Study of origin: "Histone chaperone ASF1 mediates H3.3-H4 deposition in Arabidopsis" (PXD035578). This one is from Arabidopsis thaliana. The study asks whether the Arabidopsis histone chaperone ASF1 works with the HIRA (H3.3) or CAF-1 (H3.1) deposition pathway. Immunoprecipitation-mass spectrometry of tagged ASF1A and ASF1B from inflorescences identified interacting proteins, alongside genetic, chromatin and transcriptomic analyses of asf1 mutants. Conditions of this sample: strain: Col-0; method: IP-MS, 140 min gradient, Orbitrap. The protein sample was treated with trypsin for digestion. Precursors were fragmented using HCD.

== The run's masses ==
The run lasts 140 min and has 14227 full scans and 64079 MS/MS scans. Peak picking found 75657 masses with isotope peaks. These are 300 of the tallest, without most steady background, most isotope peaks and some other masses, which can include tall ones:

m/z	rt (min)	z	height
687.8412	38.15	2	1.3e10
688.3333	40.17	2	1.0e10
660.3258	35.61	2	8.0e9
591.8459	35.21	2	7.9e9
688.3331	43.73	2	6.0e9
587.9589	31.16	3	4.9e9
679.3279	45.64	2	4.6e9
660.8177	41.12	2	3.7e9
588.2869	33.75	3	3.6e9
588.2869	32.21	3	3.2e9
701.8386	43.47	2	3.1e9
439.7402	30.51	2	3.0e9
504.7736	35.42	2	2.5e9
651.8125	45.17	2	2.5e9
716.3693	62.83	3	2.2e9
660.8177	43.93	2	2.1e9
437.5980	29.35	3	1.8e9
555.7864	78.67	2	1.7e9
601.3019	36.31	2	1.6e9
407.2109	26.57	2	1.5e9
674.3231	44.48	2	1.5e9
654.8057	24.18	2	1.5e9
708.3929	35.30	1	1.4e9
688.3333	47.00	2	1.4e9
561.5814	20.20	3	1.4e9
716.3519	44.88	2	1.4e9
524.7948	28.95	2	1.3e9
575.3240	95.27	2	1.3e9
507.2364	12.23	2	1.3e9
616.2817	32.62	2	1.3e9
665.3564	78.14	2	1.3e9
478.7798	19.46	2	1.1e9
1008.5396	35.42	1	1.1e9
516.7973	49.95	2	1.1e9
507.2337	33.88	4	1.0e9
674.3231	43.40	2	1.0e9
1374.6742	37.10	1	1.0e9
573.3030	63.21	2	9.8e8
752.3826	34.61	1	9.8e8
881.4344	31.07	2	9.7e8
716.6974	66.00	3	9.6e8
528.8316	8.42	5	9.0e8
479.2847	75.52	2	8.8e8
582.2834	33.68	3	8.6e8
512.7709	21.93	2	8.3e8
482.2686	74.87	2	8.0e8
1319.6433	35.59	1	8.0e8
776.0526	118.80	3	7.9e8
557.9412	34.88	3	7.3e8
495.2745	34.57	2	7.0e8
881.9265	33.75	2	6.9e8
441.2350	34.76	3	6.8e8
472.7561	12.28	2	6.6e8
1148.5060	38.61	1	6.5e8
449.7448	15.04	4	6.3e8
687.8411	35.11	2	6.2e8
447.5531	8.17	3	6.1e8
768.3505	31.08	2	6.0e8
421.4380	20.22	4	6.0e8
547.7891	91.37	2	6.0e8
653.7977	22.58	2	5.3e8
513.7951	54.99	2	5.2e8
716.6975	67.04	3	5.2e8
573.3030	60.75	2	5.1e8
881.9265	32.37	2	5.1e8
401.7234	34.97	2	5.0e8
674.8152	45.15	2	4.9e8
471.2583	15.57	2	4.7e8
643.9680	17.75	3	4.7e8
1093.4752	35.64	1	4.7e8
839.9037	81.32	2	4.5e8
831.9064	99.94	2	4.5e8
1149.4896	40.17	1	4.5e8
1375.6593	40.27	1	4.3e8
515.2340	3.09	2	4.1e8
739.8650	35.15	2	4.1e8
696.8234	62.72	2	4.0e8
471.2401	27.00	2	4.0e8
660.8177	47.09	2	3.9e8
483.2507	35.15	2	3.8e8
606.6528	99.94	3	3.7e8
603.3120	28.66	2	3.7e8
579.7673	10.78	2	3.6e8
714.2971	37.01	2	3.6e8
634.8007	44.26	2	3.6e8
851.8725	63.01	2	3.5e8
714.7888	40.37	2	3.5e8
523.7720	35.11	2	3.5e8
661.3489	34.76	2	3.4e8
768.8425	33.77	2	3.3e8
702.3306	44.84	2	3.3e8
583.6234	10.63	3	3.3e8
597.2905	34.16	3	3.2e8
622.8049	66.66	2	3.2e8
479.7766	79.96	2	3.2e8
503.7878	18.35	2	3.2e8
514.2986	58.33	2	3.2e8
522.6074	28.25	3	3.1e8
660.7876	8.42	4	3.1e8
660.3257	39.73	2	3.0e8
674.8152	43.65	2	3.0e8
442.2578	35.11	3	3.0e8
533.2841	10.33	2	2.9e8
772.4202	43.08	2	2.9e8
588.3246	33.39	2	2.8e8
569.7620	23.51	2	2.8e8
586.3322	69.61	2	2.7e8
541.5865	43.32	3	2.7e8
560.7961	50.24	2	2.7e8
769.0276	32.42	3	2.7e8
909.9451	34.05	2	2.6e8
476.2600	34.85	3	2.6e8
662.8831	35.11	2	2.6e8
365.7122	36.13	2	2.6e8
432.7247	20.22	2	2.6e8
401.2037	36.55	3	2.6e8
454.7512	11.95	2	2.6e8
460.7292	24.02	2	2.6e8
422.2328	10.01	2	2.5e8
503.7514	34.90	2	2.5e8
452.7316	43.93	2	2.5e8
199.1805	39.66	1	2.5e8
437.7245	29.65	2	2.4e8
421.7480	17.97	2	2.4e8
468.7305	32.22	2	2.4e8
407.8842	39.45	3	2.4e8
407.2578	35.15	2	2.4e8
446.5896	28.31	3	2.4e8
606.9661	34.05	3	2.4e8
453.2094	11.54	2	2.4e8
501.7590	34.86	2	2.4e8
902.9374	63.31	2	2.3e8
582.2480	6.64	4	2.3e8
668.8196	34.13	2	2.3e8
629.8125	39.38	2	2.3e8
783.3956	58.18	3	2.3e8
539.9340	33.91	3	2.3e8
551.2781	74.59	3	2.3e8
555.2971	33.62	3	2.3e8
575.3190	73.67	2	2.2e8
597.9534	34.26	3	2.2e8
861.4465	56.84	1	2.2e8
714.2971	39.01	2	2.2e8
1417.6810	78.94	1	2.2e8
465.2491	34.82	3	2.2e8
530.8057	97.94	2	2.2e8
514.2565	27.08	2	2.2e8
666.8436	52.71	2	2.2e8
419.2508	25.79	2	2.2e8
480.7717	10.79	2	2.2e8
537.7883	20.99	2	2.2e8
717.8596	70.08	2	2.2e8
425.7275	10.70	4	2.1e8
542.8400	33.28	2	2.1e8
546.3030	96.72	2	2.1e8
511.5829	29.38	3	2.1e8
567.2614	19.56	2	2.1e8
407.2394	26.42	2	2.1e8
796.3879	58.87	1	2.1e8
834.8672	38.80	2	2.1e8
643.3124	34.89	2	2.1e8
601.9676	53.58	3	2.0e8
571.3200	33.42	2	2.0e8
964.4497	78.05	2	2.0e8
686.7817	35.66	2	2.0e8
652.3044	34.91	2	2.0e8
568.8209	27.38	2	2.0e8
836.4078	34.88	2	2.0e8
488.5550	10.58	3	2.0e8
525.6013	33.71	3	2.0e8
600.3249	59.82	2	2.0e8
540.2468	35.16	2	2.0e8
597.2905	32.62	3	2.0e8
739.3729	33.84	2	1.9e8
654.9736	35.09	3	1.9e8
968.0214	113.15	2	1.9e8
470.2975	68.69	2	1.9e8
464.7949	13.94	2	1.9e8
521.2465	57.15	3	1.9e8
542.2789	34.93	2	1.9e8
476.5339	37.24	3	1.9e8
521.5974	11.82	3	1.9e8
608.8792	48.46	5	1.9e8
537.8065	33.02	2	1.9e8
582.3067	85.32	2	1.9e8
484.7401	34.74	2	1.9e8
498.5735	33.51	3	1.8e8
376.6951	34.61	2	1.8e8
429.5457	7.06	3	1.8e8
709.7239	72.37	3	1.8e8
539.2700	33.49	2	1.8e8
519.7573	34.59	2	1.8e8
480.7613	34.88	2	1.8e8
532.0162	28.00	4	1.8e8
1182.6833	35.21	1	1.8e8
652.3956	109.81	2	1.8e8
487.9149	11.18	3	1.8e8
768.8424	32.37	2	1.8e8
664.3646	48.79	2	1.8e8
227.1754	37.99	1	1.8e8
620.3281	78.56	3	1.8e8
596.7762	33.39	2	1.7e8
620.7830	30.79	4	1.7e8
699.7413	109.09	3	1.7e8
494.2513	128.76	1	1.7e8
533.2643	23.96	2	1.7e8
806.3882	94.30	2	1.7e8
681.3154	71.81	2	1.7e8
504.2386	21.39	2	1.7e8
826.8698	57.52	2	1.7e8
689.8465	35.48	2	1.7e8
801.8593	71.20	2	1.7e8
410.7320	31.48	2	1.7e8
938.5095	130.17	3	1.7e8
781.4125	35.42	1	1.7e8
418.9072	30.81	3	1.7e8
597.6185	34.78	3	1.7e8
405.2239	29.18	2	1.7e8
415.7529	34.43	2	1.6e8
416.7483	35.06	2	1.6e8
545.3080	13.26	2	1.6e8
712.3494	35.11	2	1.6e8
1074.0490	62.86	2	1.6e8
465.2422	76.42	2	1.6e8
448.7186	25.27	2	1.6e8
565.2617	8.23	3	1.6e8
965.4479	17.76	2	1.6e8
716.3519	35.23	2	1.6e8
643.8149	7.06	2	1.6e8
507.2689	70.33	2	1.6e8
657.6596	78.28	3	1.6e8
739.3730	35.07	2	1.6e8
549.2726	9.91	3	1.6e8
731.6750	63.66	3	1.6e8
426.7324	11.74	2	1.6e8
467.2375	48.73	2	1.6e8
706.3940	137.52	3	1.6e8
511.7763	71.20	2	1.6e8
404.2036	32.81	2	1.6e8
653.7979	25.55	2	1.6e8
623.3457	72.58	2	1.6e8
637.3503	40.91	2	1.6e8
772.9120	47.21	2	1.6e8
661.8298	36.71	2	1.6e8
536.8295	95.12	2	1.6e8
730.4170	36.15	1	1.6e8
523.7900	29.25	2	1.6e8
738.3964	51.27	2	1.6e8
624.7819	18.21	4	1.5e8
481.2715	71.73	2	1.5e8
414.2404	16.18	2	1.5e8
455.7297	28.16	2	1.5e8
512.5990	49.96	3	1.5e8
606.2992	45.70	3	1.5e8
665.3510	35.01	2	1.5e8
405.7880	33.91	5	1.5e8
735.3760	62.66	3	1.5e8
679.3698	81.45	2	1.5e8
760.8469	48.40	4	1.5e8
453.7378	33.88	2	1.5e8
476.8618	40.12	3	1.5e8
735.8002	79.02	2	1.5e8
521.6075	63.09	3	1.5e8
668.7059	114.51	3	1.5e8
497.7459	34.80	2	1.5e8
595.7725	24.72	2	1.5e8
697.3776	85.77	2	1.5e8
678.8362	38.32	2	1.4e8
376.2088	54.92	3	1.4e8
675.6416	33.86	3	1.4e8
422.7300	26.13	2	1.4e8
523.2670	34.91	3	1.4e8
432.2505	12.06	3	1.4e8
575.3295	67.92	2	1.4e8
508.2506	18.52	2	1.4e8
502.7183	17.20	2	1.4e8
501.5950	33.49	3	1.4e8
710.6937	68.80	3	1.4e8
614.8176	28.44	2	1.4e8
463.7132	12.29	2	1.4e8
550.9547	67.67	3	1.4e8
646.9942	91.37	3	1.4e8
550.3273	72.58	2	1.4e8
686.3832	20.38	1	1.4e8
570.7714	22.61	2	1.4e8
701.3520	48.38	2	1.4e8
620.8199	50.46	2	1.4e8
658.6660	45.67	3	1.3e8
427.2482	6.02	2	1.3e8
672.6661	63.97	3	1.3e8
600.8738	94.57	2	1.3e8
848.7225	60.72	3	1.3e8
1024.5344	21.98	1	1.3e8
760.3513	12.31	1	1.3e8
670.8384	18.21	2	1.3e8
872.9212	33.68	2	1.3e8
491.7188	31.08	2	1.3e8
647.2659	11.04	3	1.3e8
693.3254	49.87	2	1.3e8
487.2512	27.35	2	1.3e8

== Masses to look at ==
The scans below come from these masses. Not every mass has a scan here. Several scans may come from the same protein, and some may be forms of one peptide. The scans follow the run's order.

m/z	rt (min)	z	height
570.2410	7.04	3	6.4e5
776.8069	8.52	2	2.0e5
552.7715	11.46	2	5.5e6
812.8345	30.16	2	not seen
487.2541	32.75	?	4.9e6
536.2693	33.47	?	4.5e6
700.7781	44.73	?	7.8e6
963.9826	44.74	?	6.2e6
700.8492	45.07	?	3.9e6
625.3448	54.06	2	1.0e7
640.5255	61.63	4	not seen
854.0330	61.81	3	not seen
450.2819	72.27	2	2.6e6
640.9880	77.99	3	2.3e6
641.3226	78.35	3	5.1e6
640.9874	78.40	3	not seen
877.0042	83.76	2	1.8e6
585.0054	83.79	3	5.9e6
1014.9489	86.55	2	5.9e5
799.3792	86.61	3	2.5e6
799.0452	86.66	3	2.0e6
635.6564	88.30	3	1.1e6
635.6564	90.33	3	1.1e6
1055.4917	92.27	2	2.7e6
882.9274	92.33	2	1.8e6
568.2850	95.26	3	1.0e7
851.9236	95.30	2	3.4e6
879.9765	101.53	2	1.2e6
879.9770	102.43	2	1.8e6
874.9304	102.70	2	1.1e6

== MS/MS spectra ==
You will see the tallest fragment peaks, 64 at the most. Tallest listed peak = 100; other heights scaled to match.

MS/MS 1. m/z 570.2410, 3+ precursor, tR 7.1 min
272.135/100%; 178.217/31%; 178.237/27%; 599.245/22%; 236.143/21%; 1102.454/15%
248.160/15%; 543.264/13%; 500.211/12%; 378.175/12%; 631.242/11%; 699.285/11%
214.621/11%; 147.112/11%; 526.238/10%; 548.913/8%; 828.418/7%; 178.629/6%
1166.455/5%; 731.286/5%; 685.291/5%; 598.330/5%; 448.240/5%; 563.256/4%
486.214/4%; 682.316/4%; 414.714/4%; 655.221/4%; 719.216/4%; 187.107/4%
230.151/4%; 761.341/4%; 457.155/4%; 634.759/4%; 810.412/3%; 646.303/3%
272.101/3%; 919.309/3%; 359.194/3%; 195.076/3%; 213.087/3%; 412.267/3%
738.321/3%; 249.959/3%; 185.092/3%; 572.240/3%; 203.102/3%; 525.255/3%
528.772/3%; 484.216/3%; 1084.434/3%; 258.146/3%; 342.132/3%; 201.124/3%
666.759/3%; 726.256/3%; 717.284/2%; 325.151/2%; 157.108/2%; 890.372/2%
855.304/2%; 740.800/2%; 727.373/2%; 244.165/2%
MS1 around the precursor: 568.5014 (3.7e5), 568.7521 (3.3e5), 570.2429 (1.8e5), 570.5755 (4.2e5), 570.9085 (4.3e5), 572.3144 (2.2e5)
Assigned peaks: 147.112 [y1]; 248.160 [y2]; 448.240 [y4]; 1166.455 [y10]; 157.108 [b2^2]; 214.621 [b3^2]; 543.264 [b4]; 272.135 [b4^2]; 378.175 [b6^2]; 500.211 [b8^2]; 631.242 [b10^2]; 666.759 [b11^2]; 731.286 [b12^2]; 230.151 [y2-H2O]; 359.194 [y3-H2O]; 646.303 [y6-CH4SO]; 890.372 [y8-CH4SO]; 1102.454 [y10-CH4SO]; 525.255 [b4-H2O]; 526.238 [b4-NH3]; 738.321 [b6-NH3]; 185.092 [internal DP-CO]; 213.087 [internal DP]; 342.132 [internal PDE]; 457.155 [internal DPDE]; 484.216 [internal RDDP]; 719.216 [internal PDEDM(ox)D]
Match: RRDDPDEDM(ox)DAETK
Confidence: 99%

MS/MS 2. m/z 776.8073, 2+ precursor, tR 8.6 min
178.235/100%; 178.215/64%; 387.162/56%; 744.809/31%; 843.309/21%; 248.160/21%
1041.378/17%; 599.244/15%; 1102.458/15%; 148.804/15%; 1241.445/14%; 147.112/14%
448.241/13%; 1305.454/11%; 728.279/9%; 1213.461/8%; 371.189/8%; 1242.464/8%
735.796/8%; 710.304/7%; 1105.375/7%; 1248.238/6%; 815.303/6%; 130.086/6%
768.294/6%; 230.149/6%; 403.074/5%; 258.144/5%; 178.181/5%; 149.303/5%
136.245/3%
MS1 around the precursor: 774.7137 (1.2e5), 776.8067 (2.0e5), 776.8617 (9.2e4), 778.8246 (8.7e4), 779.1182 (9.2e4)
Relative to scan 1, the neutral mass is about 156.10 Da lighter. The peaks in common include that scan's y1, y2 and y4. Moved by the same mass: scan 1's b4 to 387.162 (b3 here).
Assigned peaks: 147.112 [y1]; 248.160 [y2]; 448.241 [y4]; 710.304 [y6]; 387.162 [b3]; 599.244 [b5]; 728.279 [b6]; 843.309 [b7]; 1105.375 [b9]; 1305.454 [b11]; 130.086 [y1-NH3]; 230.149 [y2-H2O]; 1102.458 [y10-CH4SO]; 1041.378 [b9-CH4SO]; 744.809 [parent-CH4SO^2]; 768.294 [parent-NH3^2]
Match: RDDPDEDM(ox)DAETK
Confidence: 99%

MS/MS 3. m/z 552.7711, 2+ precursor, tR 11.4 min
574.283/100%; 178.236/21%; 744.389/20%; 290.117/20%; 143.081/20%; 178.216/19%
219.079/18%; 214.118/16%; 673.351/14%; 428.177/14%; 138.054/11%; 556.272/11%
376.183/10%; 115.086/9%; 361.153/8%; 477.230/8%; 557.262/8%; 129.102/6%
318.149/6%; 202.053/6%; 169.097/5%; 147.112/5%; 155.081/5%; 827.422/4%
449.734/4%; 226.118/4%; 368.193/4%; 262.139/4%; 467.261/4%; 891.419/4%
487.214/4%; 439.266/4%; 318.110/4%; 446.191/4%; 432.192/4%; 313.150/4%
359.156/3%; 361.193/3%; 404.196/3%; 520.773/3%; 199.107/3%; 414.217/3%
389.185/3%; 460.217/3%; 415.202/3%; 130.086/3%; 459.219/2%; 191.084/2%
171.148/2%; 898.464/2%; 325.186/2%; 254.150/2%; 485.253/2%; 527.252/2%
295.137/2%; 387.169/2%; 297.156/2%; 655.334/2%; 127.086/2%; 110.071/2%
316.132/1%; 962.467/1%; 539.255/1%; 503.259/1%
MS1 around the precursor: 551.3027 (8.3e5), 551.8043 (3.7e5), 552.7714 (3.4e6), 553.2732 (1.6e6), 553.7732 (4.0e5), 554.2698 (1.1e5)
Assigned peaks: 147.112 [y1]; 262.139 [y2]; 376.183 [y3]; 477.230 [y4]; 574.283 [y5]; 673.351 [y6]; 744.389 [y7]; 891.419 [y8]; 962.467 [y9]; 143.081 [b2]; 214.118 [b3]; 361.153 [b4]; 432.192 [b5]; 129.102 [y1-H2O]; 130.086 [y1-NH3]; 359.156 [y3-NH3]; 459.219 [y4-H2O]; 556.272 [y5-H2O]; 557.262 [y5-NH3]; 655.334 [y6-H2O]; 827.422 [y8-CH4SO]; 898.464 [y9-CH4SO]; 297.156 [b4-CH4SO]; 368.193 [b5-CH4SO]; 467.261 [b6-CH4SO]; 115.086 [a2]; 404.196 [a5]; 520.773 [parent-CH4SO^2]; 191.084 [internal AM(ox)-CO]; 199.107 [internal PT]; 219.079 [internal AM(ox)]; 290.117 [internal AAM(ox)]; 295.137 [internal PTN-H2O]; 313.150 [internal PTN]; 318.149 [internal M(ox)AV]; 389.185 [internal AM(ox)AV]; 415.202 [internal M(ox)AVP]; 428.177 [internal PTND]
Match: AAAM(ox)AVPTNDK
Confidence: 99%

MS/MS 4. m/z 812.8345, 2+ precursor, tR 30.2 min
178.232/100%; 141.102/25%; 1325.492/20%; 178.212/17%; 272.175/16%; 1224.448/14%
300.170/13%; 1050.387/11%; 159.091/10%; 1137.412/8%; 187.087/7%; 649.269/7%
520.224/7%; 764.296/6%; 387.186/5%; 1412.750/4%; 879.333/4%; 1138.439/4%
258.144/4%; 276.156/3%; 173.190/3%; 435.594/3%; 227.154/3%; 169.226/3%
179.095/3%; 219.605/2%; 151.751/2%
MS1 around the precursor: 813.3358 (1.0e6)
Assigned peaks: 276.156 [y2]; 520.224 [y4]; 649.269 [y5]; 764.296 [y6]; 1050.387 [y9]; 1137.412 [y10]; 1224.448 [y11]; 1325.492 [y12]; 300.170 [b2]; 258.144 [y2-H2O]; 387.186 [y3-H2O]; 272.175 [a2]; 159.091 [immonium W]
Match: LWTSSGNDDEDEEK
Confidence: 99%

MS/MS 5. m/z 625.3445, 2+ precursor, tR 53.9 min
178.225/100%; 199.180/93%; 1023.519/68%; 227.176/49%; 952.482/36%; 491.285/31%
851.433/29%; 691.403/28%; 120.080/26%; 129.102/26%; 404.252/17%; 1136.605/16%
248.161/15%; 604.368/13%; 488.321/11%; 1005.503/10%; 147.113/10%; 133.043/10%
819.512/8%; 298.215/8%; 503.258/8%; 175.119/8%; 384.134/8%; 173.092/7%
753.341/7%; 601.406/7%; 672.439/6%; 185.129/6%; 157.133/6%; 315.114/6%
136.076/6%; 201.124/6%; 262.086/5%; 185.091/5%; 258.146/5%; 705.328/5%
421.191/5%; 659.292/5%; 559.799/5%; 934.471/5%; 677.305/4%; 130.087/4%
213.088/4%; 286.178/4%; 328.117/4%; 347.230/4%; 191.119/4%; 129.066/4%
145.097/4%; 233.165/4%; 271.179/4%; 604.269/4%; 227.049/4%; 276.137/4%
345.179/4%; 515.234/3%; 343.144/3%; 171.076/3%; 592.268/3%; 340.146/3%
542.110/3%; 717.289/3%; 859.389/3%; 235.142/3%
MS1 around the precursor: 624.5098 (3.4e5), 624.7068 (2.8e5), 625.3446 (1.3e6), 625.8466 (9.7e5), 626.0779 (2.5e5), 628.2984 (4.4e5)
Assigned peaks: 147.113 [y1]; 248.161 [y2]; 347.230 [y3]; 404.252 [y4]; 491.285 [y5]; 604.368 [y6]; 691.403 [y7]; 851.433 [y8]; 952.482 [y9]; 1023.519 [y10]; 1136.605 [y11]; 227.176 [b2]; 298.215 [b3]; 129.102 [y1-H2O]; 130.087 [y1-NH3]; 934.471 [y9-H2O]; 1005.503 [y10-H2O]; 503.258 [y10-H2O^2]; 559.799 [y11-H2O^2]; 199.180 [a2]; 145.097 [internal AT-CO]; 157.133 [internal LA-CO]; 173.092 [internal AT]; 185.129 [internal LA]; 201.124 [internal SL]; 258.146 [internal LSG]; 262.086 [internal TC(cam)]; 286.178 [internal LAT]; 345.179 [internal SLSG]; 133.043 [immonium C(cam)]
Match: ILATC(cam)SLSGVTK
Confidence: 99%

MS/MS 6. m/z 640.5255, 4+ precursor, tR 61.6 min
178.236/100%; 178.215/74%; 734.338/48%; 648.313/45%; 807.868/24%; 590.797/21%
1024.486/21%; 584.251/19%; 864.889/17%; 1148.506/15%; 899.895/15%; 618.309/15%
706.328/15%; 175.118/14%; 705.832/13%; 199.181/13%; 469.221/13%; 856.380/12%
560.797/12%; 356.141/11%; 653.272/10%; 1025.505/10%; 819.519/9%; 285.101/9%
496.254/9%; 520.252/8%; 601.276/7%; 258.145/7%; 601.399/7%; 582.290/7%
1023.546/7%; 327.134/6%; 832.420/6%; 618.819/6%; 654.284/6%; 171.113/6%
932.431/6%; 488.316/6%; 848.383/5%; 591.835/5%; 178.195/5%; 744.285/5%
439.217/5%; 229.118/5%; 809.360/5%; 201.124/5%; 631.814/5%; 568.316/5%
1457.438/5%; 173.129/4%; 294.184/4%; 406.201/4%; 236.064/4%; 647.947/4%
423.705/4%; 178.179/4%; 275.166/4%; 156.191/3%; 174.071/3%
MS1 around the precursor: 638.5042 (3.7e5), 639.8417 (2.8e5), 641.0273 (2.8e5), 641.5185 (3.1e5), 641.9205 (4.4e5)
Assigned peaks: 175.118 [y1]; 496.254 [y4]; 1024.486 [y9]; 590.797 [y10^2]; 648.313 [y11^2]; 705.832 [y12^2]; 734.338 [y13^2]; 807.868 [y14^2]; 864.889 [y15^2]; 285.101 [b2]; 356.141 [b3]; 469.221 [b4]; 584.251 [b5]; 744.285 [b6]; 582.290 [y10-NH3^2]; 856.380 [y15-NH3^2]; 899.895 [y16-NH3^2]; 520.252 [b5-CH4SO]; 201.124 [internal LD-CO]; 229.118 [internal LD]; 706.328 [y12^2 M+1]
Match: HM(ox)ALDC(cam)SNFGDDRPLTGC(cam)SFSR
Confidence: 99%

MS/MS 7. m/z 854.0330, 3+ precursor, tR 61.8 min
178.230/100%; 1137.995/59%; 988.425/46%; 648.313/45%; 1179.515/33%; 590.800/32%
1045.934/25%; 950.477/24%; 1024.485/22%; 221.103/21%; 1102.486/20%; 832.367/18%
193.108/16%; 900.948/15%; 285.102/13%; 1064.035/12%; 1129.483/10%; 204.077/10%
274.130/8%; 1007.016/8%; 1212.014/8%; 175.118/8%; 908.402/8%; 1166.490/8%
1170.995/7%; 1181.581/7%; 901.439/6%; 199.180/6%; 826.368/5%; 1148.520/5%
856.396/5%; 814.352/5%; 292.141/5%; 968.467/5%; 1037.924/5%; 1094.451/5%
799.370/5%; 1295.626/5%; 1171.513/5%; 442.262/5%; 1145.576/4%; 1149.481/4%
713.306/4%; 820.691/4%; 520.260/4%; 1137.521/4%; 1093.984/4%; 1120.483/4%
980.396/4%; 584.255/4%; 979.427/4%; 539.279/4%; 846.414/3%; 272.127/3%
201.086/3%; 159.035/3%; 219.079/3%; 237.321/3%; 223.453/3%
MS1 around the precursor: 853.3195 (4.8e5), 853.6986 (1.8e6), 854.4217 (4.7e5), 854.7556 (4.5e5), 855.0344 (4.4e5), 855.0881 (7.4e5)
Assigned peaks: 175.118 [y1]; 713.306 [y6]; 814.352 [y7]; 1024.485 [y9]; 590.800 [y10^2]; 1295.626 [y11]; 648.313 [y11^2]; 908.402 [y16^2]; 988.425 [y17^2]; 1045.934 [y18^2]; 1102.486 [y19^2]; 1137.995 [y20^2]; 285.102 [b2]; 584.255 [b5]; 1149.481 [b20^2]; 799.370 [y14-NH3^2]; 979.427 [y17-H2O^2]; 1093.984 [y19-NH3^2]; 1129.483 [y20-NH3^2]; 221.103 [b2-CH4SO]; 292.141 [b3-CH4SO]; 832.367 [parent-CH4SO^3]; 219.079 [internal M(ox)A]
Match: HM(ox)ALDC(cam)SNFGDDRPLTGC(cam)SFSR via the M+1 peak
Confidence: 99%

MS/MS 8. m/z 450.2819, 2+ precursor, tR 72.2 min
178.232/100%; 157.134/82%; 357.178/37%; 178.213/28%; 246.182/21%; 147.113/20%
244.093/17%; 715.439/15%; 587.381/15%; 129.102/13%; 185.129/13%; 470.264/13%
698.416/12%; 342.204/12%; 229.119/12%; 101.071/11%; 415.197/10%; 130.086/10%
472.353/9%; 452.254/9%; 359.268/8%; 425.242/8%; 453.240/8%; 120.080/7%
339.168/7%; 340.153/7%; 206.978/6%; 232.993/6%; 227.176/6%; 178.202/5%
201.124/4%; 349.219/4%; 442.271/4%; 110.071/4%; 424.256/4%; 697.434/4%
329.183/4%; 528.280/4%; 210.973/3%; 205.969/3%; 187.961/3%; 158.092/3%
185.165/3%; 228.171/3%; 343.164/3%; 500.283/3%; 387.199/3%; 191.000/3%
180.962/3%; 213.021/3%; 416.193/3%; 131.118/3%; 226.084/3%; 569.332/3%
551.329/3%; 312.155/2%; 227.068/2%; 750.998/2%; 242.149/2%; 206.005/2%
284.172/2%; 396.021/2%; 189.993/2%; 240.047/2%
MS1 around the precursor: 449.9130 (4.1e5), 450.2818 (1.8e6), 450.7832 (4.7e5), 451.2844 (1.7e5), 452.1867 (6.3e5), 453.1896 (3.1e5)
Assigned peaks: 147.113 [y1]; 246.182 [y2]; 359.268 [y3]; 472.353 [y4]; 587.381 [y5]; 715.439 [y6]; 185.129 [b2]; 129.102 [y1-H2O]; 130.086 [y1-NH3]; 228.171 [y2-H2O]; 697.434 [y6-H2O]; 698.416 [y6-NH3]; 349.219 [y6-H2O^2]; 157.134 [a2]; 342.204 [internal DLL]; 357.178 [internal LQD]; 470.264 [internal LQDL]; 101.071 [immonium Q]
Match: ALQDLLVK
Confidence: 99%

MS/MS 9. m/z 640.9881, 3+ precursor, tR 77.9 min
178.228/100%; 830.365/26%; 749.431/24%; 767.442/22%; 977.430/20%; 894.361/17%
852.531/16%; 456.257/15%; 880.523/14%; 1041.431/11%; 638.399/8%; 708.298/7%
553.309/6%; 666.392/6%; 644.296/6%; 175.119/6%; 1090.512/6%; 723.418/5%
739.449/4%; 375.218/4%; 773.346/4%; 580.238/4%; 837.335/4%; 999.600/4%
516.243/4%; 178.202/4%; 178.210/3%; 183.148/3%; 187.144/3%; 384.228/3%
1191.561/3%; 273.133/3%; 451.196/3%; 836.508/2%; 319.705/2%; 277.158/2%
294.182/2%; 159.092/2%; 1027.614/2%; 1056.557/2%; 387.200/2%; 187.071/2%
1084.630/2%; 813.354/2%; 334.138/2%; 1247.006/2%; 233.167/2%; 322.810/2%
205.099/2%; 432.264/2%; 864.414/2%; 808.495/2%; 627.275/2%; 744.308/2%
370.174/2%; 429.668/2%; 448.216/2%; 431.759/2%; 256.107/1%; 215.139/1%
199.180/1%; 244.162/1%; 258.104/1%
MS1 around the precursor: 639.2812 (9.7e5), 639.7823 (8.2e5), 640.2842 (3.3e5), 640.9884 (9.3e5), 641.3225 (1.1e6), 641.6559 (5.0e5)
Assigned peaks: 175.119 [y1]; 451.196 [y3]; 580.238 [y4]; 708.298 [y5]; 837.335 [y6]; 894.361 [y7]; 1041.431 [y8]; 456.257 [b4]; 553.309 [b5]; 277.158 [b5^2]; 666.392 [b6]; 767.442 [b7]; 384.228 [b7^2]; 880.523 [b8]; 387.200 [y3-CH4SO]; 516.243 [y4-CH4SO]; 644.296 [y5-CH4SO]; 773.346 [y6-CH4SO]; 830.365 [y7-CH4SO]; 977.430 [y8-CH4SO]; 1090.512 [y9-CH4SO]; 1191.561 [y10-CH4SO]; 749.431 [b7-H2O]; 375.218 [b7-H2O^2]; 431.759 [b8-H2O^2]; 638.399 [a6]; 739.449 [a7]; 852.531 [a8]; 334.138 [internal FGE]
Match: RLGEPITLFGEQEM(ox)ER
Confidence: 99%

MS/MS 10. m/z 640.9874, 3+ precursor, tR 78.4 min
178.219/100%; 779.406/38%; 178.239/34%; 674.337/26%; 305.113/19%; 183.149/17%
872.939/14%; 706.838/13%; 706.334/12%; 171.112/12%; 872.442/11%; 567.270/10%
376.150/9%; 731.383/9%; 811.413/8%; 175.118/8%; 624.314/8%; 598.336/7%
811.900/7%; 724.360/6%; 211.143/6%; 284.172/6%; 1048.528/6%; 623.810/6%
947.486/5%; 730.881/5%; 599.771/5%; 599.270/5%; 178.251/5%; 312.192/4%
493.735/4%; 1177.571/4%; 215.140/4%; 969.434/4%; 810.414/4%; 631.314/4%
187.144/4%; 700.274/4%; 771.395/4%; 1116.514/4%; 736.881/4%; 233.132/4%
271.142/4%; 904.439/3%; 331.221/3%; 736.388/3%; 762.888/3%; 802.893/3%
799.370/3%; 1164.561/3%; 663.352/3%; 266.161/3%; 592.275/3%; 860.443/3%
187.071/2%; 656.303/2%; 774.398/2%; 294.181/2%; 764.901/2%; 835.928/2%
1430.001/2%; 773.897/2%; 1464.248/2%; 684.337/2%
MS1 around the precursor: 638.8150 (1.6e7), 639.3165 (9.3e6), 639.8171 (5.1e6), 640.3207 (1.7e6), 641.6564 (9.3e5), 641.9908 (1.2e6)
Assigned peaks: 175.118 [y1]; 331.221 [y2]; 599.270 [y9^2]; 706.334 [y11^2]; 762.888 [y12^2]; 811.413 [y13^2]; 904.439 [y15^2]; 171.112 [b2]; 567.270 [y9-CH4SO^2]; 674.337 [y11-CH4SO^2]; 730.881 [y12-CH4SO^2]; 779.406 [y13-CH4SO^2]; 802.893 [y13-NH3^2]; 872.442 [y15-CH4SO^2]; 599.771 [y9^2 M+1]; 706.838 [y11^2 M+1]; 731.383 [y12-CH4SO^2 M+1]; 872.939 [y15-CH4SO^2 M+1]
Match: LGEPITLFGEQEM(ox)ERR
Confidence: 90%

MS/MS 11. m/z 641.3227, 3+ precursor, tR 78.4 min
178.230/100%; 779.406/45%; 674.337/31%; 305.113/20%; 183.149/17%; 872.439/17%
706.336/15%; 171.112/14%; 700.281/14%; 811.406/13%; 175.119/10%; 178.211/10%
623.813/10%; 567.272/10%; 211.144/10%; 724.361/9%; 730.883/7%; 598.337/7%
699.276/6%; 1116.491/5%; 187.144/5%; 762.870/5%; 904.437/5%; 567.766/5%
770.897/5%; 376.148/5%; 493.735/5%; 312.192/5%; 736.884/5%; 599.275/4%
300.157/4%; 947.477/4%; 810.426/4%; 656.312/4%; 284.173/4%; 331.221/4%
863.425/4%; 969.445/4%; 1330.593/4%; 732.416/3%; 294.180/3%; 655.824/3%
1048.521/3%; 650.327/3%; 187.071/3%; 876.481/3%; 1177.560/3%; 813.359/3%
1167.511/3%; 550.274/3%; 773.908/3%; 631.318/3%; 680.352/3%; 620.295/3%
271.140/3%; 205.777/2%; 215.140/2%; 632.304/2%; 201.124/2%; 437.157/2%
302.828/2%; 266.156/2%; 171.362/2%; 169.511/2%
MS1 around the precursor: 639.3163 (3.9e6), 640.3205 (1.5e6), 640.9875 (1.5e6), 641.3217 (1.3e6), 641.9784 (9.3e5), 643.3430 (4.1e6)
Assigned peaks: 175.119 [y1]; 331.221 [y2]; 599.275 [y9^2]; 655.824 [y10^2]; 706.336 [y11^2]; 762.870 [y12^2]; 811.406 [y13^2]; 904.437 [y15^2]; 171.112 [b2]; 300.157 [b3]; 567.272 [y9-CH4SO^2]; 623.813 [y10-CH4SO^2]; 674.337 [y11-CH4SO^2]; 730.883 [y12-CH4SO^2]; 779.406 [y13-CH4SO^2]; 872.439 [y15-CH4SO^2]
Match: LGEPITLFGEQEM(ox)ERR via the M+1 peak
Confidence: 99%

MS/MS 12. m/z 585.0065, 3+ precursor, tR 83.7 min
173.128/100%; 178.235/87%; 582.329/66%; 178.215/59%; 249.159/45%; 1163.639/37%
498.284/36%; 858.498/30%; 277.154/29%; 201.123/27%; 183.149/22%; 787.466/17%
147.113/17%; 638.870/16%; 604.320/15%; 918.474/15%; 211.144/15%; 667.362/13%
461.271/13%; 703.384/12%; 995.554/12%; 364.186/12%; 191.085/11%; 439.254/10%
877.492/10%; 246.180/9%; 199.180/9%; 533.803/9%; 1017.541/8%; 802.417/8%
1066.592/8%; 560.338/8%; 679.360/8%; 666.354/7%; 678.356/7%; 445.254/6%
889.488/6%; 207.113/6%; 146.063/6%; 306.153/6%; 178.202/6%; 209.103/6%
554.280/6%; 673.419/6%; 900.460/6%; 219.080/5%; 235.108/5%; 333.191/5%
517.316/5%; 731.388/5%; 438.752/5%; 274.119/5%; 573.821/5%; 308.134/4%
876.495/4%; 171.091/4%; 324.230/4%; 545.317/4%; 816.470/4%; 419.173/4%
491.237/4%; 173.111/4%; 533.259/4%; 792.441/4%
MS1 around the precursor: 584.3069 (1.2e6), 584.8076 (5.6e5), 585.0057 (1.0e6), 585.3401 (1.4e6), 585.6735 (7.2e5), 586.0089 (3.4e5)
Assigned peaks: 147.113 [y1]; 246.180 [y2]; 461.271 [y4]; 560.338 [y5]; 673.419 [y6]; 787.466 [y7]; 858.498 [y8]; 995.554 [y9]; 498.284 [y9^2]; 1066.592 [y10]; 533.803 [y10^2]; 582.329 [y11^2]; 638.870 [y12^2]; 201.123 [b2]; 364.186 [b3]; 573.821 [y11-NH3^2]; 877.492 [b8-H2O]; 173.128 [a2]; 183.149 [internal IP-CO]; 209.103 [internal AH]; 211.144 [internal IP]; 249.159 [internal LY-CO]; 277.154 [internal LY]; 306.153 [internal PAH]; 324.230 [internal IIP]; 491.237 [internal PAHAN]; 604.320 [internal PAHANL]
Match: SLYIIPAHANLVSQVK
Confidence: 99%

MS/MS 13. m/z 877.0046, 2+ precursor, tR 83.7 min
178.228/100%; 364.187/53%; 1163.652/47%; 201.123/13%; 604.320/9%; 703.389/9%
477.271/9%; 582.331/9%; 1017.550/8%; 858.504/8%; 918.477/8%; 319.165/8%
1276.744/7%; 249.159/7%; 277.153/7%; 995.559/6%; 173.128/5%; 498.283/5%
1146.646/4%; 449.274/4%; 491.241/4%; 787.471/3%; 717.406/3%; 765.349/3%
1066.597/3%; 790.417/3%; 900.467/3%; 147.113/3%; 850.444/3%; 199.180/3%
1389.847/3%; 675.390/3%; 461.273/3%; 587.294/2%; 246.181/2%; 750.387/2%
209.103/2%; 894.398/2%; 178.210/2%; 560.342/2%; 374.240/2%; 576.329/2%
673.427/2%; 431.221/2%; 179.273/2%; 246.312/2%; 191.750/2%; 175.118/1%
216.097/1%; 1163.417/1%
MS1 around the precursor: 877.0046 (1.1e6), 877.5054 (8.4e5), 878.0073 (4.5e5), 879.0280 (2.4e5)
Same neutral mass as scan 12, at another charge and at about the same time. The peaks in common include scan 12's y5, y6, y7, y8, y9, y9^2, y10 and y11^2.
Assigned peaks: 147.113 [y1]; 246.181 [y2]; 374.240 [y3]; 461.273 [y4]; 560.342 [y5]; 673.427 [y6]; 787.471 [y7]; 858.504 [y8]; 995.559 [y9]; 498.283 [y9^2]; 1066.597 [y10]; 1163.652 [y11]; 582.331 [y11^2]; 1276.744 [y12]; 201.123 [b2]; 364.187 [b3]; 477.271 [b4]; 1146.646 [y11-NH3]; 173.128 [a2]; 449.274 [a4]; 209.103 [internal AH]; 216.097 [internal SQ]; 249.159 [internal LY-CO]; 277.153 [internal LY]; 604.320 [internal PAHANL]
Match: SLYIIPAHANLVSQVK
Confidence: 99%

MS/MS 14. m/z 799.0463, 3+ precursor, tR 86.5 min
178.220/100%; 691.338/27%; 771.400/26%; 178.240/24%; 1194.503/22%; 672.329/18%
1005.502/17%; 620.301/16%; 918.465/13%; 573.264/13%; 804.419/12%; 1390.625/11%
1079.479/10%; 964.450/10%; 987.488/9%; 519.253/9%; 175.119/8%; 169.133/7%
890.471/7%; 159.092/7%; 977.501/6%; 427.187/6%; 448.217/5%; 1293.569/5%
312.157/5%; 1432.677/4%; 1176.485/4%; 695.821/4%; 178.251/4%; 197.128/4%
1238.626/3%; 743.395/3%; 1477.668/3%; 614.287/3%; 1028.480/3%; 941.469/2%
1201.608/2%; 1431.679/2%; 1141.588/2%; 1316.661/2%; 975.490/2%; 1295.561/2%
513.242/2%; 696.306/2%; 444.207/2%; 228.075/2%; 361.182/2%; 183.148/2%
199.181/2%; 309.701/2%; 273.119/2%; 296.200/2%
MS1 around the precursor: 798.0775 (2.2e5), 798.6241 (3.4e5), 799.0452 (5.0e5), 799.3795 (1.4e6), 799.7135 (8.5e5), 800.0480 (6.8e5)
Assigned peaks: 175.119 [y1]; 361.182 [y3]; 448.217 [y4]; 519.253 [y5]; 620.301 [y6]; 691.338 [y7]; 804.419 [y8]; 964.450 [y9]; 1079.479 [y10]; 1194.503 [y11]; 1293.569 [y12]; 1390.625 [y13]; 695.821 [y13^2]; 1477.668 [y14]; 573.264 [b5]; 672.329 [b6]; 771.400 [b7]; 918.465 [b8]; 1005.502 [b9]; 1201.608 [b11]; 1316.661 [b12]; 1431.679 [b13]; 273.119 [y2-NH3]; 1176.485 [y11-H2O]; 987.488 [b9-H2O]; 890.471 [a8]; 977.501 [a9]; 169.133 [internal PV-CO]; 197.128 [internal PV]; 312.157 [internal PVD]
Match: ERATDVVFSPVDDC(cam)LATASADR
Confidence: 98%

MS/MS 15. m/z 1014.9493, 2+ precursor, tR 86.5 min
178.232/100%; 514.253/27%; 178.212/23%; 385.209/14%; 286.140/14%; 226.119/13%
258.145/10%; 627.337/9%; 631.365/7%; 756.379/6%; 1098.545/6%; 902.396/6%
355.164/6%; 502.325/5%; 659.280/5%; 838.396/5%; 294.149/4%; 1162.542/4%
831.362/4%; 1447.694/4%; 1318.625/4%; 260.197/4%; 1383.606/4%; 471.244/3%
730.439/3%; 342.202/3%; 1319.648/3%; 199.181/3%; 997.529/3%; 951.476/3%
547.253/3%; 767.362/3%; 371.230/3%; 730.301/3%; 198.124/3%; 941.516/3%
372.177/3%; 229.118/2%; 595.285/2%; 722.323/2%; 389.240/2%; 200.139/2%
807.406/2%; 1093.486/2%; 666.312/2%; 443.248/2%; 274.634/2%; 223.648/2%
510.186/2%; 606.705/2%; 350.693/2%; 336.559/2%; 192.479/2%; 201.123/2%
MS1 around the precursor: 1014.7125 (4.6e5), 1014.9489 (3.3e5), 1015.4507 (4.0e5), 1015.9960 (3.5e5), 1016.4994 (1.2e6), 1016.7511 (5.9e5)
Assigned peaks: 294.149 [y2]; 659.280 [y5]; 730.301 [y6]; 831.362 [y7]; 902.396 [y8]; 1162.542 [y10]; 666.312 [y6-CH4SO]; 767.362 [y7-CH4SO]; 838.396 [y8-CH4SO]; 951.476 [y9-CH4SO]; 1098.545 [y10-CH4SO]
Match: YEPQEGYFLATASYDM(ox)K
Confidence: 90%

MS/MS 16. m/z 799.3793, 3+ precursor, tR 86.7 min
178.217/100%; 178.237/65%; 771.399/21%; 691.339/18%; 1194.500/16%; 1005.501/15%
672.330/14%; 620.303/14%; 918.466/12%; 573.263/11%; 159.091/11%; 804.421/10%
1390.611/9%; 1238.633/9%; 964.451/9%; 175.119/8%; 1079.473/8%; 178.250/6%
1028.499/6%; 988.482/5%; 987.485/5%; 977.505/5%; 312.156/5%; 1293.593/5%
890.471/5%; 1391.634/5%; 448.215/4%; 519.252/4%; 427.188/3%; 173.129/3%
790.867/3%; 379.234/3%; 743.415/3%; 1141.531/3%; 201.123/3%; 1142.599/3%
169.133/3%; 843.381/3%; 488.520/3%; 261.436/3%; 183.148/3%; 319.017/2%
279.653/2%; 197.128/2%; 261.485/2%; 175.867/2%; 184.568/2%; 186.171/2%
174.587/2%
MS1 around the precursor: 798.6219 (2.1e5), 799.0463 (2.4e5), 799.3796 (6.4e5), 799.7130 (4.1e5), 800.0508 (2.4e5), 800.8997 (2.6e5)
Assigned peaks: 175.119 [y1]; 448.215 [y4]; 519.252 [y5]; 620.303 [y6]; 691.339 [y7]; 804.421 [y8]; 964.451 [y9]; 1079.473 [y10]; 1194.500 [y11]; 1390.611 [y13]; 573.263 [b5]; 672.330 [b6]; 771.399 [b7]; 918.466 [b8]; 1005.501 [b9]; 987.485 [b9-H2O]; 988.482 [b9-NH3]; 890.471 [a8]; 977.505 [a9]; 169.133 [internal PV-CO]; 197.128 [internal PV]; 312.156 [internal PVD]
Match: ERATDVVFSPVDDC(cam)LATASADR via the M+1 peak
Confidence: 99%

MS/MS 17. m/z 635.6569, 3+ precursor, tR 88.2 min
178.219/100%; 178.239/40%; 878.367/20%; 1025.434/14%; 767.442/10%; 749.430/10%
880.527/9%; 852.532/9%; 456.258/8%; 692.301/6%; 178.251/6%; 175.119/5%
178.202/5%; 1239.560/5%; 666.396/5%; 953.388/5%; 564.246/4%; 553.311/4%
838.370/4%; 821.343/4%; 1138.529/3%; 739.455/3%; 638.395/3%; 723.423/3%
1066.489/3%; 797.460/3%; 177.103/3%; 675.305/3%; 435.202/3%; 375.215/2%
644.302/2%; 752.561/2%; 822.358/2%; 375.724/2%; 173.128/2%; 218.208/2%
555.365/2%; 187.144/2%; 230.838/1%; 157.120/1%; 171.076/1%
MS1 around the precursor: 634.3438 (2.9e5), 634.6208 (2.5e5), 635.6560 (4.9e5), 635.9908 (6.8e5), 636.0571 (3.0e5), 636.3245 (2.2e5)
Compared with scan 9, this peptide measures about 15.99 Da lighter. Shared peaks include scan 9's b4, b5, b6, b7, b8 and y1. Shifted by that mass: scan 9's y3 to 435.202, y4 to 564.246, y5 to 692.301, y6 to 821.343, y7 to 878.367.
Assigned peaks: 175.119 [y1]; 435.202 [y3]; 564.246 [y4]; 692.301 [y5]; 821.343 [y6]; 878.367 [y7]; 1025.434 [y8]; 1138.529 [y9]; 1239.560 [y10]; 456.258 [b4]; 553.311 [b5]; 666.396 [b6]; 767.442 [b7]; 880.527 [b8]; 749.430 [b7-H2O]; 375.215 [b7-H2O^2]; 638.395 [a6]; 852.532 [a8]
Match: RLGEPITLFGEQEMER
Confidence: 99%

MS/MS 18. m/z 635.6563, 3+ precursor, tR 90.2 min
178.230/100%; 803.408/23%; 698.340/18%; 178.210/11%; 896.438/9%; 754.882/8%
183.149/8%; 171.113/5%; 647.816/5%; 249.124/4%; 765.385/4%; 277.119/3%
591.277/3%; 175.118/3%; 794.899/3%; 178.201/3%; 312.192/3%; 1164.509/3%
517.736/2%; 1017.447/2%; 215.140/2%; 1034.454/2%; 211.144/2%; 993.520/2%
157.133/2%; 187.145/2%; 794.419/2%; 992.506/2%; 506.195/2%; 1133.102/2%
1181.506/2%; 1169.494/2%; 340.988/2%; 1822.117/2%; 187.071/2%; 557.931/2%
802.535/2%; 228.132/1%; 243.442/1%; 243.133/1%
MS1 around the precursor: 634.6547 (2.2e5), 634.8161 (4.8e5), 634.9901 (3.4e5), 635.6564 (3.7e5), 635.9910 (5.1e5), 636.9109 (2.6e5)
Against scan 10, this peptide measures about 15.99 Da lighter. The peaks in common include scan 10's b2 and y1. Moved by the same mass, divided by the ion's charge: that scan's y9^2 to 591.277, y11^2 to 698.340, y12^2 to 754.882, y13^2 to 803.408, y15^2 to 896.438.
Assigned peaks: 175.118 [y1]; 1034.454 [y8]; 517.736 [y8^2]; 591.277 [y9^2]; 647.816 [y10^2]; 698.340 [y11^2]; 754.882 [y12^2]; 803.408 [y13^2]; 896.438 [y15^2]; 171.113 [b2]; 1017.447 [y8-NH3]; 1164.509 [y9-NH3]; 794.899 [y13-NH3^2]; 312.192 [internal PIT]
Match: LGEPITLFGEQEMERR
Confidence: 99%

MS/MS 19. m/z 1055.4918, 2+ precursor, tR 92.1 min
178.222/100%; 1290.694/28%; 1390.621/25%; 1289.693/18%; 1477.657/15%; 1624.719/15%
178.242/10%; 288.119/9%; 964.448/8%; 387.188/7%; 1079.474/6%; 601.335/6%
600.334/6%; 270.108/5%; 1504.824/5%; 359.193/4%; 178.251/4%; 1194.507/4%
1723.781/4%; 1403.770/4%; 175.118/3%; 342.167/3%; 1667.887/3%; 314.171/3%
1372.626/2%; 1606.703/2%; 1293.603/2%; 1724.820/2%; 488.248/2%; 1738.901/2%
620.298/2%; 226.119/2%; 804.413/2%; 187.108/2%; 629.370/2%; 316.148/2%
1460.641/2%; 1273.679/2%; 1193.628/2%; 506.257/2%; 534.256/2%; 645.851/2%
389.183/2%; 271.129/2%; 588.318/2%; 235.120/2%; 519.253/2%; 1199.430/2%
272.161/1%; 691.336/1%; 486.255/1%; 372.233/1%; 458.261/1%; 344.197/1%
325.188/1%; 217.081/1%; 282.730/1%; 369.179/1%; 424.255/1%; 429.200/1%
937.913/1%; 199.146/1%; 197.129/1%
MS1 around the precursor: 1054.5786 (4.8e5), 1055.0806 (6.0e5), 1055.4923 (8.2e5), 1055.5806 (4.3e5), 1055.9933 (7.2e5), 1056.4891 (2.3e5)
Against scan 14, this peptide measures about 285.15 Da lighter. Shared peaks include scan 14's y6, y7, y8, y9, y10, y11, y13 and y14. Shifted by that mass: scan 14's b5 to 288.119 (b3 here), b6 to 387.188 (b4 here), b7 to 486.255 (b5 here).
Assigned peaks: 175.118 [y1]; 519.253 [y5]; 620.298 [y6]; 691.336 [y7]; 804.413 [y8]; 964.448 [y9]; 1079.474 [y10]; 1194.507 [y11]; 1390.621 [y13]; 1477.657 [y14]; 1624.719 [y15]; 1723.781 [y16]; 288.119 [b3]; 387.188 [b4]; 486.255 [b5]; 1372.626 [y13-H2O]; 1460.641 [y14-NH3]; 1606.703 [y15-H2O]; 270.108 [b3-H2O]; 369.179 [b4-H2O]; 359.193 [a4]; 458.261 [a5]; 314.171 [internal DVV]; 316.148 [internal TDV]
Match: ATDVVFSPVDDC(cam)LATASADR
Confidence: 99%

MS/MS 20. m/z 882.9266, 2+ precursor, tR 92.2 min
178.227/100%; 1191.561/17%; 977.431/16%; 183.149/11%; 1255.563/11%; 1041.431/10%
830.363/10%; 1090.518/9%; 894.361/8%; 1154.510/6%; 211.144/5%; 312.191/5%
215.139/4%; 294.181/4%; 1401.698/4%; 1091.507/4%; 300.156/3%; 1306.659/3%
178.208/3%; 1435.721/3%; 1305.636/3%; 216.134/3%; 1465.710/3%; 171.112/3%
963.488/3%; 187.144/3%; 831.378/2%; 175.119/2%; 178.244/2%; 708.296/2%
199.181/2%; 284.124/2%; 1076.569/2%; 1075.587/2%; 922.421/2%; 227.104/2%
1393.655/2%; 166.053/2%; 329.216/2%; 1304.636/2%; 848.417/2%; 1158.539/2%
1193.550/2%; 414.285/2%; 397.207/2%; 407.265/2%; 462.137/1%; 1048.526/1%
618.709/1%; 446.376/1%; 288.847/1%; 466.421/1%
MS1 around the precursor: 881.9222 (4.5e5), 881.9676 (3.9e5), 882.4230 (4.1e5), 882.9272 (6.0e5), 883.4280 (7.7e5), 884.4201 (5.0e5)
Relative to scan 9, the neutral mass is about 156.10 Da lighter. Shared peaks include scan 9's y1, y5, y7 and y8. Moved by the same mass: scan 9's b4 to 300.156 (b3 here), b5 to 397.207 (b4 here).
Assigned peaks: 175.119 [y1]; 708.296 [y5]; 894.361 [y7]; 1041.431 [y8]; 1154.510 [y9]; 1255.563 [y10]; 1465.710 [y12]; 171.112 [b2]; 300.156 [b3]; 397.207 [b4]; 830.363 [y7-CH4SO]; 977.431 [y8-CH4SO]; 1090.518 [y9-CH4SO]; 1191.561 [y10-CH4SO]; 1401.698 [y12-CH4SO]
Match: LGEPITLFGEQEM(ox)ER
Confidence: 99%

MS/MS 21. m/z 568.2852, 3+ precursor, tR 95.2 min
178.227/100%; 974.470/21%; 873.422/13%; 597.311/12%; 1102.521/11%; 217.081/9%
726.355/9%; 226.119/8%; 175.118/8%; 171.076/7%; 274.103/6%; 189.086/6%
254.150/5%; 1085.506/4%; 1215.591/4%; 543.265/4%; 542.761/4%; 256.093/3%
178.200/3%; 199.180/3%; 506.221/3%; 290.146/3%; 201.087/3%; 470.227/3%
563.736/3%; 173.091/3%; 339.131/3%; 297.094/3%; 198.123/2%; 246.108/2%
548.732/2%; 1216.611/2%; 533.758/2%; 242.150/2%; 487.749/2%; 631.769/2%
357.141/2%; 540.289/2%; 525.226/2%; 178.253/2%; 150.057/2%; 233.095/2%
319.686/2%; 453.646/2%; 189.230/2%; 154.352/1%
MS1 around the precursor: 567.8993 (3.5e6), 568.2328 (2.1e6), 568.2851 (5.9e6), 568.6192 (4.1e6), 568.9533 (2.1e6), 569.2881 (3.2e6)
Assigned peaks: 175.118 [y1]; 290.146 [y2]; 540.289 [y4]; 597.311 [y5]; 726.355 [y6]; 873.422 [y7]; 974.470 [y8]; 1102.521 [y9]; 217.081 [b2]; 274.103 [b3]; 1085.506 [y9-NH3]; 542.761 [y9-H2O^2]; 256.093 [b3-H2O]; 357.141 [b4-H2O]; 470.227 [b5-H2O]; 189.086 [a2]; 246.108 [a3]; 242.150 [internal LQ]; 506.221 [internal QTFE]; 543.265 [y9-H2O^2 M+1]
Match: TDGTLLQTFEGHLDR
Confidence: 99%

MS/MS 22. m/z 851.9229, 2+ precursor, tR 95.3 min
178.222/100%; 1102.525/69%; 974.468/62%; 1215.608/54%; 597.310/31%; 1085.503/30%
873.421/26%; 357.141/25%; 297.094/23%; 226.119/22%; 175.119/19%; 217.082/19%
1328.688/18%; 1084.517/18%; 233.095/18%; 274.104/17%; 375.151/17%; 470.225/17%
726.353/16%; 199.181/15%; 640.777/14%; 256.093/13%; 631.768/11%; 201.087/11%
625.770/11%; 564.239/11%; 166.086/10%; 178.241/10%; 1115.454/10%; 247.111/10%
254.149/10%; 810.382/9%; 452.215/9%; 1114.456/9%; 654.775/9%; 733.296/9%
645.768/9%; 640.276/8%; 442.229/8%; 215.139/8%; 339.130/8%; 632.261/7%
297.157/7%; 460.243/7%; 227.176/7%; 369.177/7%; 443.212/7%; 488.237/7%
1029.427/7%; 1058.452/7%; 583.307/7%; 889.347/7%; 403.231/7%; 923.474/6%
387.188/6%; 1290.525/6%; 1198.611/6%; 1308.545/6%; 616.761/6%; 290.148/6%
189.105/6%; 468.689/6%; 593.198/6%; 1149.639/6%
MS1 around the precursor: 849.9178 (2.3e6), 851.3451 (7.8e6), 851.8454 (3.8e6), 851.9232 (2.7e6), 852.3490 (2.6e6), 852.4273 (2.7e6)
Same neutral mass as scan 21, in a different charge state and at about the same time. The peaks in common include scan 21's b3, y1, y2, y5, y6, y7, y8 and y9.
Assigned peaks: 175.119 [y1]; 290.148 [y2]; 403.231 [y3]; 597.310 [y5]; 726.353 [y6]; 873.421 [y7]; 974.468 [y8]; 1102.525 [y9]; 1215.608 [y10]; 1328.688 [y11]; 217.082 [b2]; 274.104 [b3]; 375.151 [b4]; 488.237 [b5]; 1084.517 [y9-H2O]; 1085.503 [y9-NH3]; 256.093 [b3-H2O]; 357.141 [b4-H2O]; 470.225 [b5-H2O]; 583.307 [b6-H2O]; 460.243 [a5]; 199.181 [internal LL-CO]; 215.139 [internal TL]; 227.176 [internal LL]; 387.188 [internal DGTL]
Match: TDGTLLQTFEGHLDR
Confidence: 99%

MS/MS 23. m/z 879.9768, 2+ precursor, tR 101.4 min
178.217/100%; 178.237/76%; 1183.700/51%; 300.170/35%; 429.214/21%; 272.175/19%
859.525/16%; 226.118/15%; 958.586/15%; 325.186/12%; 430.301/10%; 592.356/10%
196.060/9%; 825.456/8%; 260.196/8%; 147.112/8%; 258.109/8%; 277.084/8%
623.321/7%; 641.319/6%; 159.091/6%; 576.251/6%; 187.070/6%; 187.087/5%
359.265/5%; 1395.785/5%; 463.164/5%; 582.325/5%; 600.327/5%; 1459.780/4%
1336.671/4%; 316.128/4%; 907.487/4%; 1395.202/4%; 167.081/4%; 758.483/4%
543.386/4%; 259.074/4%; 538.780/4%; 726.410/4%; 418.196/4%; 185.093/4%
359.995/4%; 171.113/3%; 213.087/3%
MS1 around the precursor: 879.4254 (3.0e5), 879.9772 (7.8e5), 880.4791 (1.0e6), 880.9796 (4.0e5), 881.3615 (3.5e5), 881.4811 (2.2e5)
Assigned peaks: 147.112 [y1]; 260.196 [y2]; 359.265 [y3]; 430.301 [y4]; 543.386 [y5]; 758.483 [y7]; 859.525 [y8]; 958.586 [y9]; 1183.700 [y11]; 592.356 [y11^2]; 1459.780 [y13]; 300.170 [b2]; 429.214 [b3]; 576.251 [b4]; 1395.785 [y13-CH4SO]; 272.175 [a2]; 171.113 [internal AV]; 226.118 [internal PQ]; 259.074 [internal EM(ox)-H2O]; 277.084 [internal EM(ox)]; 316.128 [internal WE]; 325.186 [internal PQV]; 463.164 [internal WEM(ox)]; 159.091 [immonium W]
Match: LWEM(ox)PQVTNTIAVLK
Confidence: 99%

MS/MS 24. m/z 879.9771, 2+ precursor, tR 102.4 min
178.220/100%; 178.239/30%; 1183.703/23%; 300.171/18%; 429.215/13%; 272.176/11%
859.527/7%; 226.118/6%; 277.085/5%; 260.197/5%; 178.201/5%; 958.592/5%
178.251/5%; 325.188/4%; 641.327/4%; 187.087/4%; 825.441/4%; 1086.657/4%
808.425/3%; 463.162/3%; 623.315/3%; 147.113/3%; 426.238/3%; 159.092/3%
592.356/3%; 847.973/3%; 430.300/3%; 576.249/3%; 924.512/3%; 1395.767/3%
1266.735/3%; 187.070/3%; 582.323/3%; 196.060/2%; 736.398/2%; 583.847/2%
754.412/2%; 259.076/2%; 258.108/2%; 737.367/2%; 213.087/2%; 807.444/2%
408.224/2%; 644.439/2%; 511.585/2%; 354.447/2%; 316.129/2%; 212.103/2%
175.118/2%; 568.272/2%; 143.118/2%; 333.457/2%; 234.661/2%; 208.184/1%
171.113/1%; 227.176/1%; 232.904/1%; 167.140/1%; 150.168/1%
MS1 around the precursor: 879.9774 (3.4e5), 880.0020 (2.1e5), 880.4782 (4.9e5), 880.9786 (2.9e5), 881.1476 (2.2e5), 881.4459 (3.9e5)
Same precursor as scan 23. Recurring here: scan 23's b4, y1, y2, y4, y8, y9, y11 and y11^2.
Assigned peaks: 147.113 [y1]; 260.197 [y2]; 430.300 [y4]; 644.439 [y6]; 859.527 [y8]; 958.592 [y9]; 1086.657 [y10]; 1183.703 [y11]; 592.356 [y11^2]; 300.171 [b2]; 429.215 [b3]; 576.249 [b4]; 583.847 [y11-NH3^2]; 1266.735 [y12-CH4SO]; 737.367 [b6-CH4SO]; 272.176 [a2]; 847.973 [parent-CH4SO^2]; 325.188 [internal PQV]; 426.238 [internal PQVT]; 463.162 [internal WEM(ox)]; 641.327 [internal PQVTNT]; 159.092 [immonium W]
Match: LWEM(ox)PQVTNTIAVLK
Confidence: 99%

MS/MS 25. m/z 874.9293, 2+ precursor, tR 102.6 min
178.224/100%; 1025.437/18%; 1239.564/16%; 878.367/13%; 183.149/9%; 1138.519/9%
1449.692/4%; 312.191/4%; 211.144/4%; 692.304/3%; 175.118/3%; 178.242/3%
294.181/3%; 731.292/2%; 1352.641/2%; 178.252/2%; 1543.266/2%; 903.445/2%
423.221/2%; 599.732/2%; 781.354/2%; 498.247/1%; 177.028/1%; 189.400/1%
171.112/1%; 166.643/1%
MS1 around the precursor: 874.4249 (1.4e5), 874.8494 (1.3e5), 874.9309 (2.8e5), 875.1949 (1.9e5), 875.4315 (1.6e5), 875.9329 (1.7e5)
Against scan 20, this peptide measures about 15.99 Da lighter. Recurring here: scan 20's b2 and y1. Moved by the same mass: scan 20's y5 to 692.304, y7 to 878.367, y8 to 1025.437, y9 to 1138.519, y10 to 1239.564.
Assigned peaks: 175.118 [y1]; 692.304 [y5]; 878.367 [y7]; 1025.437 [y8]; 1138.519 [y9]; 1239.564 [y10]; 1352.641 [y11]; 1449.692 [y12]; 171.112 [b2]; 781.354 [y13-NH3^2]; 294.181 [internal PIT-H2O]; 312.191 [internal PIT]
Match: LGEPITLFGEQEMER
Confidence: 99%

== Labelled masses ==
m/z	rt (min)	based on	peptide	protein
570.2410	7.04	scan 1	RRDDPDEDM(ox)DAETK	LIS
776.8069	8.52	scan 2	RDDPDEDM(ox)DAETK	LIS
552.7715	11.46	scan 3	AAAM(ox)AVPTNDK	LIS
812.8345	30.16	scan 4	LWTSSGNDDEDEEK	LIS
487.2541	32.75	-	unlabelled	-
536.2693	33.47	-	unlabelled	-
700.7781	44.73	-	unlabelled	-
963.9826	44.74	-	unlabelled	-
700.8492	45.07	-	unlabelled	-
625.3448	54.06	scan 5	ILATC(cam)SLSGVTK	LIS
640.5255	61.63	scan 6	HM(ox)ALDC(cam)SNFGDDRPLTGC(cam)SFSR	LIS
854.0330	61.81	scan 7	HM(ox)ALDC(cam)SNFGDDRPLTGC(cam)SFSR via the M+1 peak	LIS
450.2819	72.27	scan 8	ALQDLLVK	LIS
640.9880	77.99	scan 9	RLGEPITLFGEQEM(ox)ER	LIS
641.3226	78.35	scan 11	LGEPITLFGEQEM(ox)ERR via the M+1 peak	LIS
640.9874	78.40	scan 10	LGEPITLFGEQEM(ox)ERR	LIS
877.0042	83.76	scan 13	SLYIIPAHANLVSQVK	LIS
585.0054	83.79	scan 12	SLYIIPAHANLVSQVK	LIS
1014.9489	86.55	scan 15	YEPQEGYFLATASYDM(ox)K	LIS
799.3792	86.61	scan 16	ERATDVVFSPVDDC(cam)LATASADR via the M+1 peak	LIS
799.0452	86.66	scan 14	ERATDVVFSPVDDC(cam)LATASADR	LIS
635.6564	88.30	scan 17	RLGEPITLFGEQEMER	LIS
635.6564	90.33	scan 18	LGEPITLFGEQEMERR	LIS
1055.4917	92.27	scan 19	ATDVVFSPVDDC(cam)LATASADR	LIS
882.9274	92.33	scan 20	LGEPITLFGEQEM(ox)ER	LIS
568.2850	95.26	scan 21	TDGTLLQTFEGHLDR	LIS
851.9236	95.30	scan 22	TDGTLLQTFEGHLDR	LIS
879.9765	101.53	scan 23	LWEM(ox)PQVTNTIAVLK	LIS
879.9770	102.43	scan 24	LWEM(ox)PQVTNTIAVLK	LIS
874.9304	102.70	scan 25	LGEPITLFGEQEMER	LIS

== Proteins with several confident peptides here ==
- Scans 1, 2, 3, 4, 5, 6, 7, 8, 9, 10, 11, 12, 13, 14, 15, 16, 17, 18, 19, 20, 21, 22, 23, 24 and 25: 16 peptides of U4/U6 small nuclear ribonucleoprotein PRP4-like protein (LIS, O22212). These scans cover residues 104-111, 114-124, 132-148, 223-236, 244-265, 269-295, 299-320, 327-341, 457-489 and 534-547 of its 554 residues.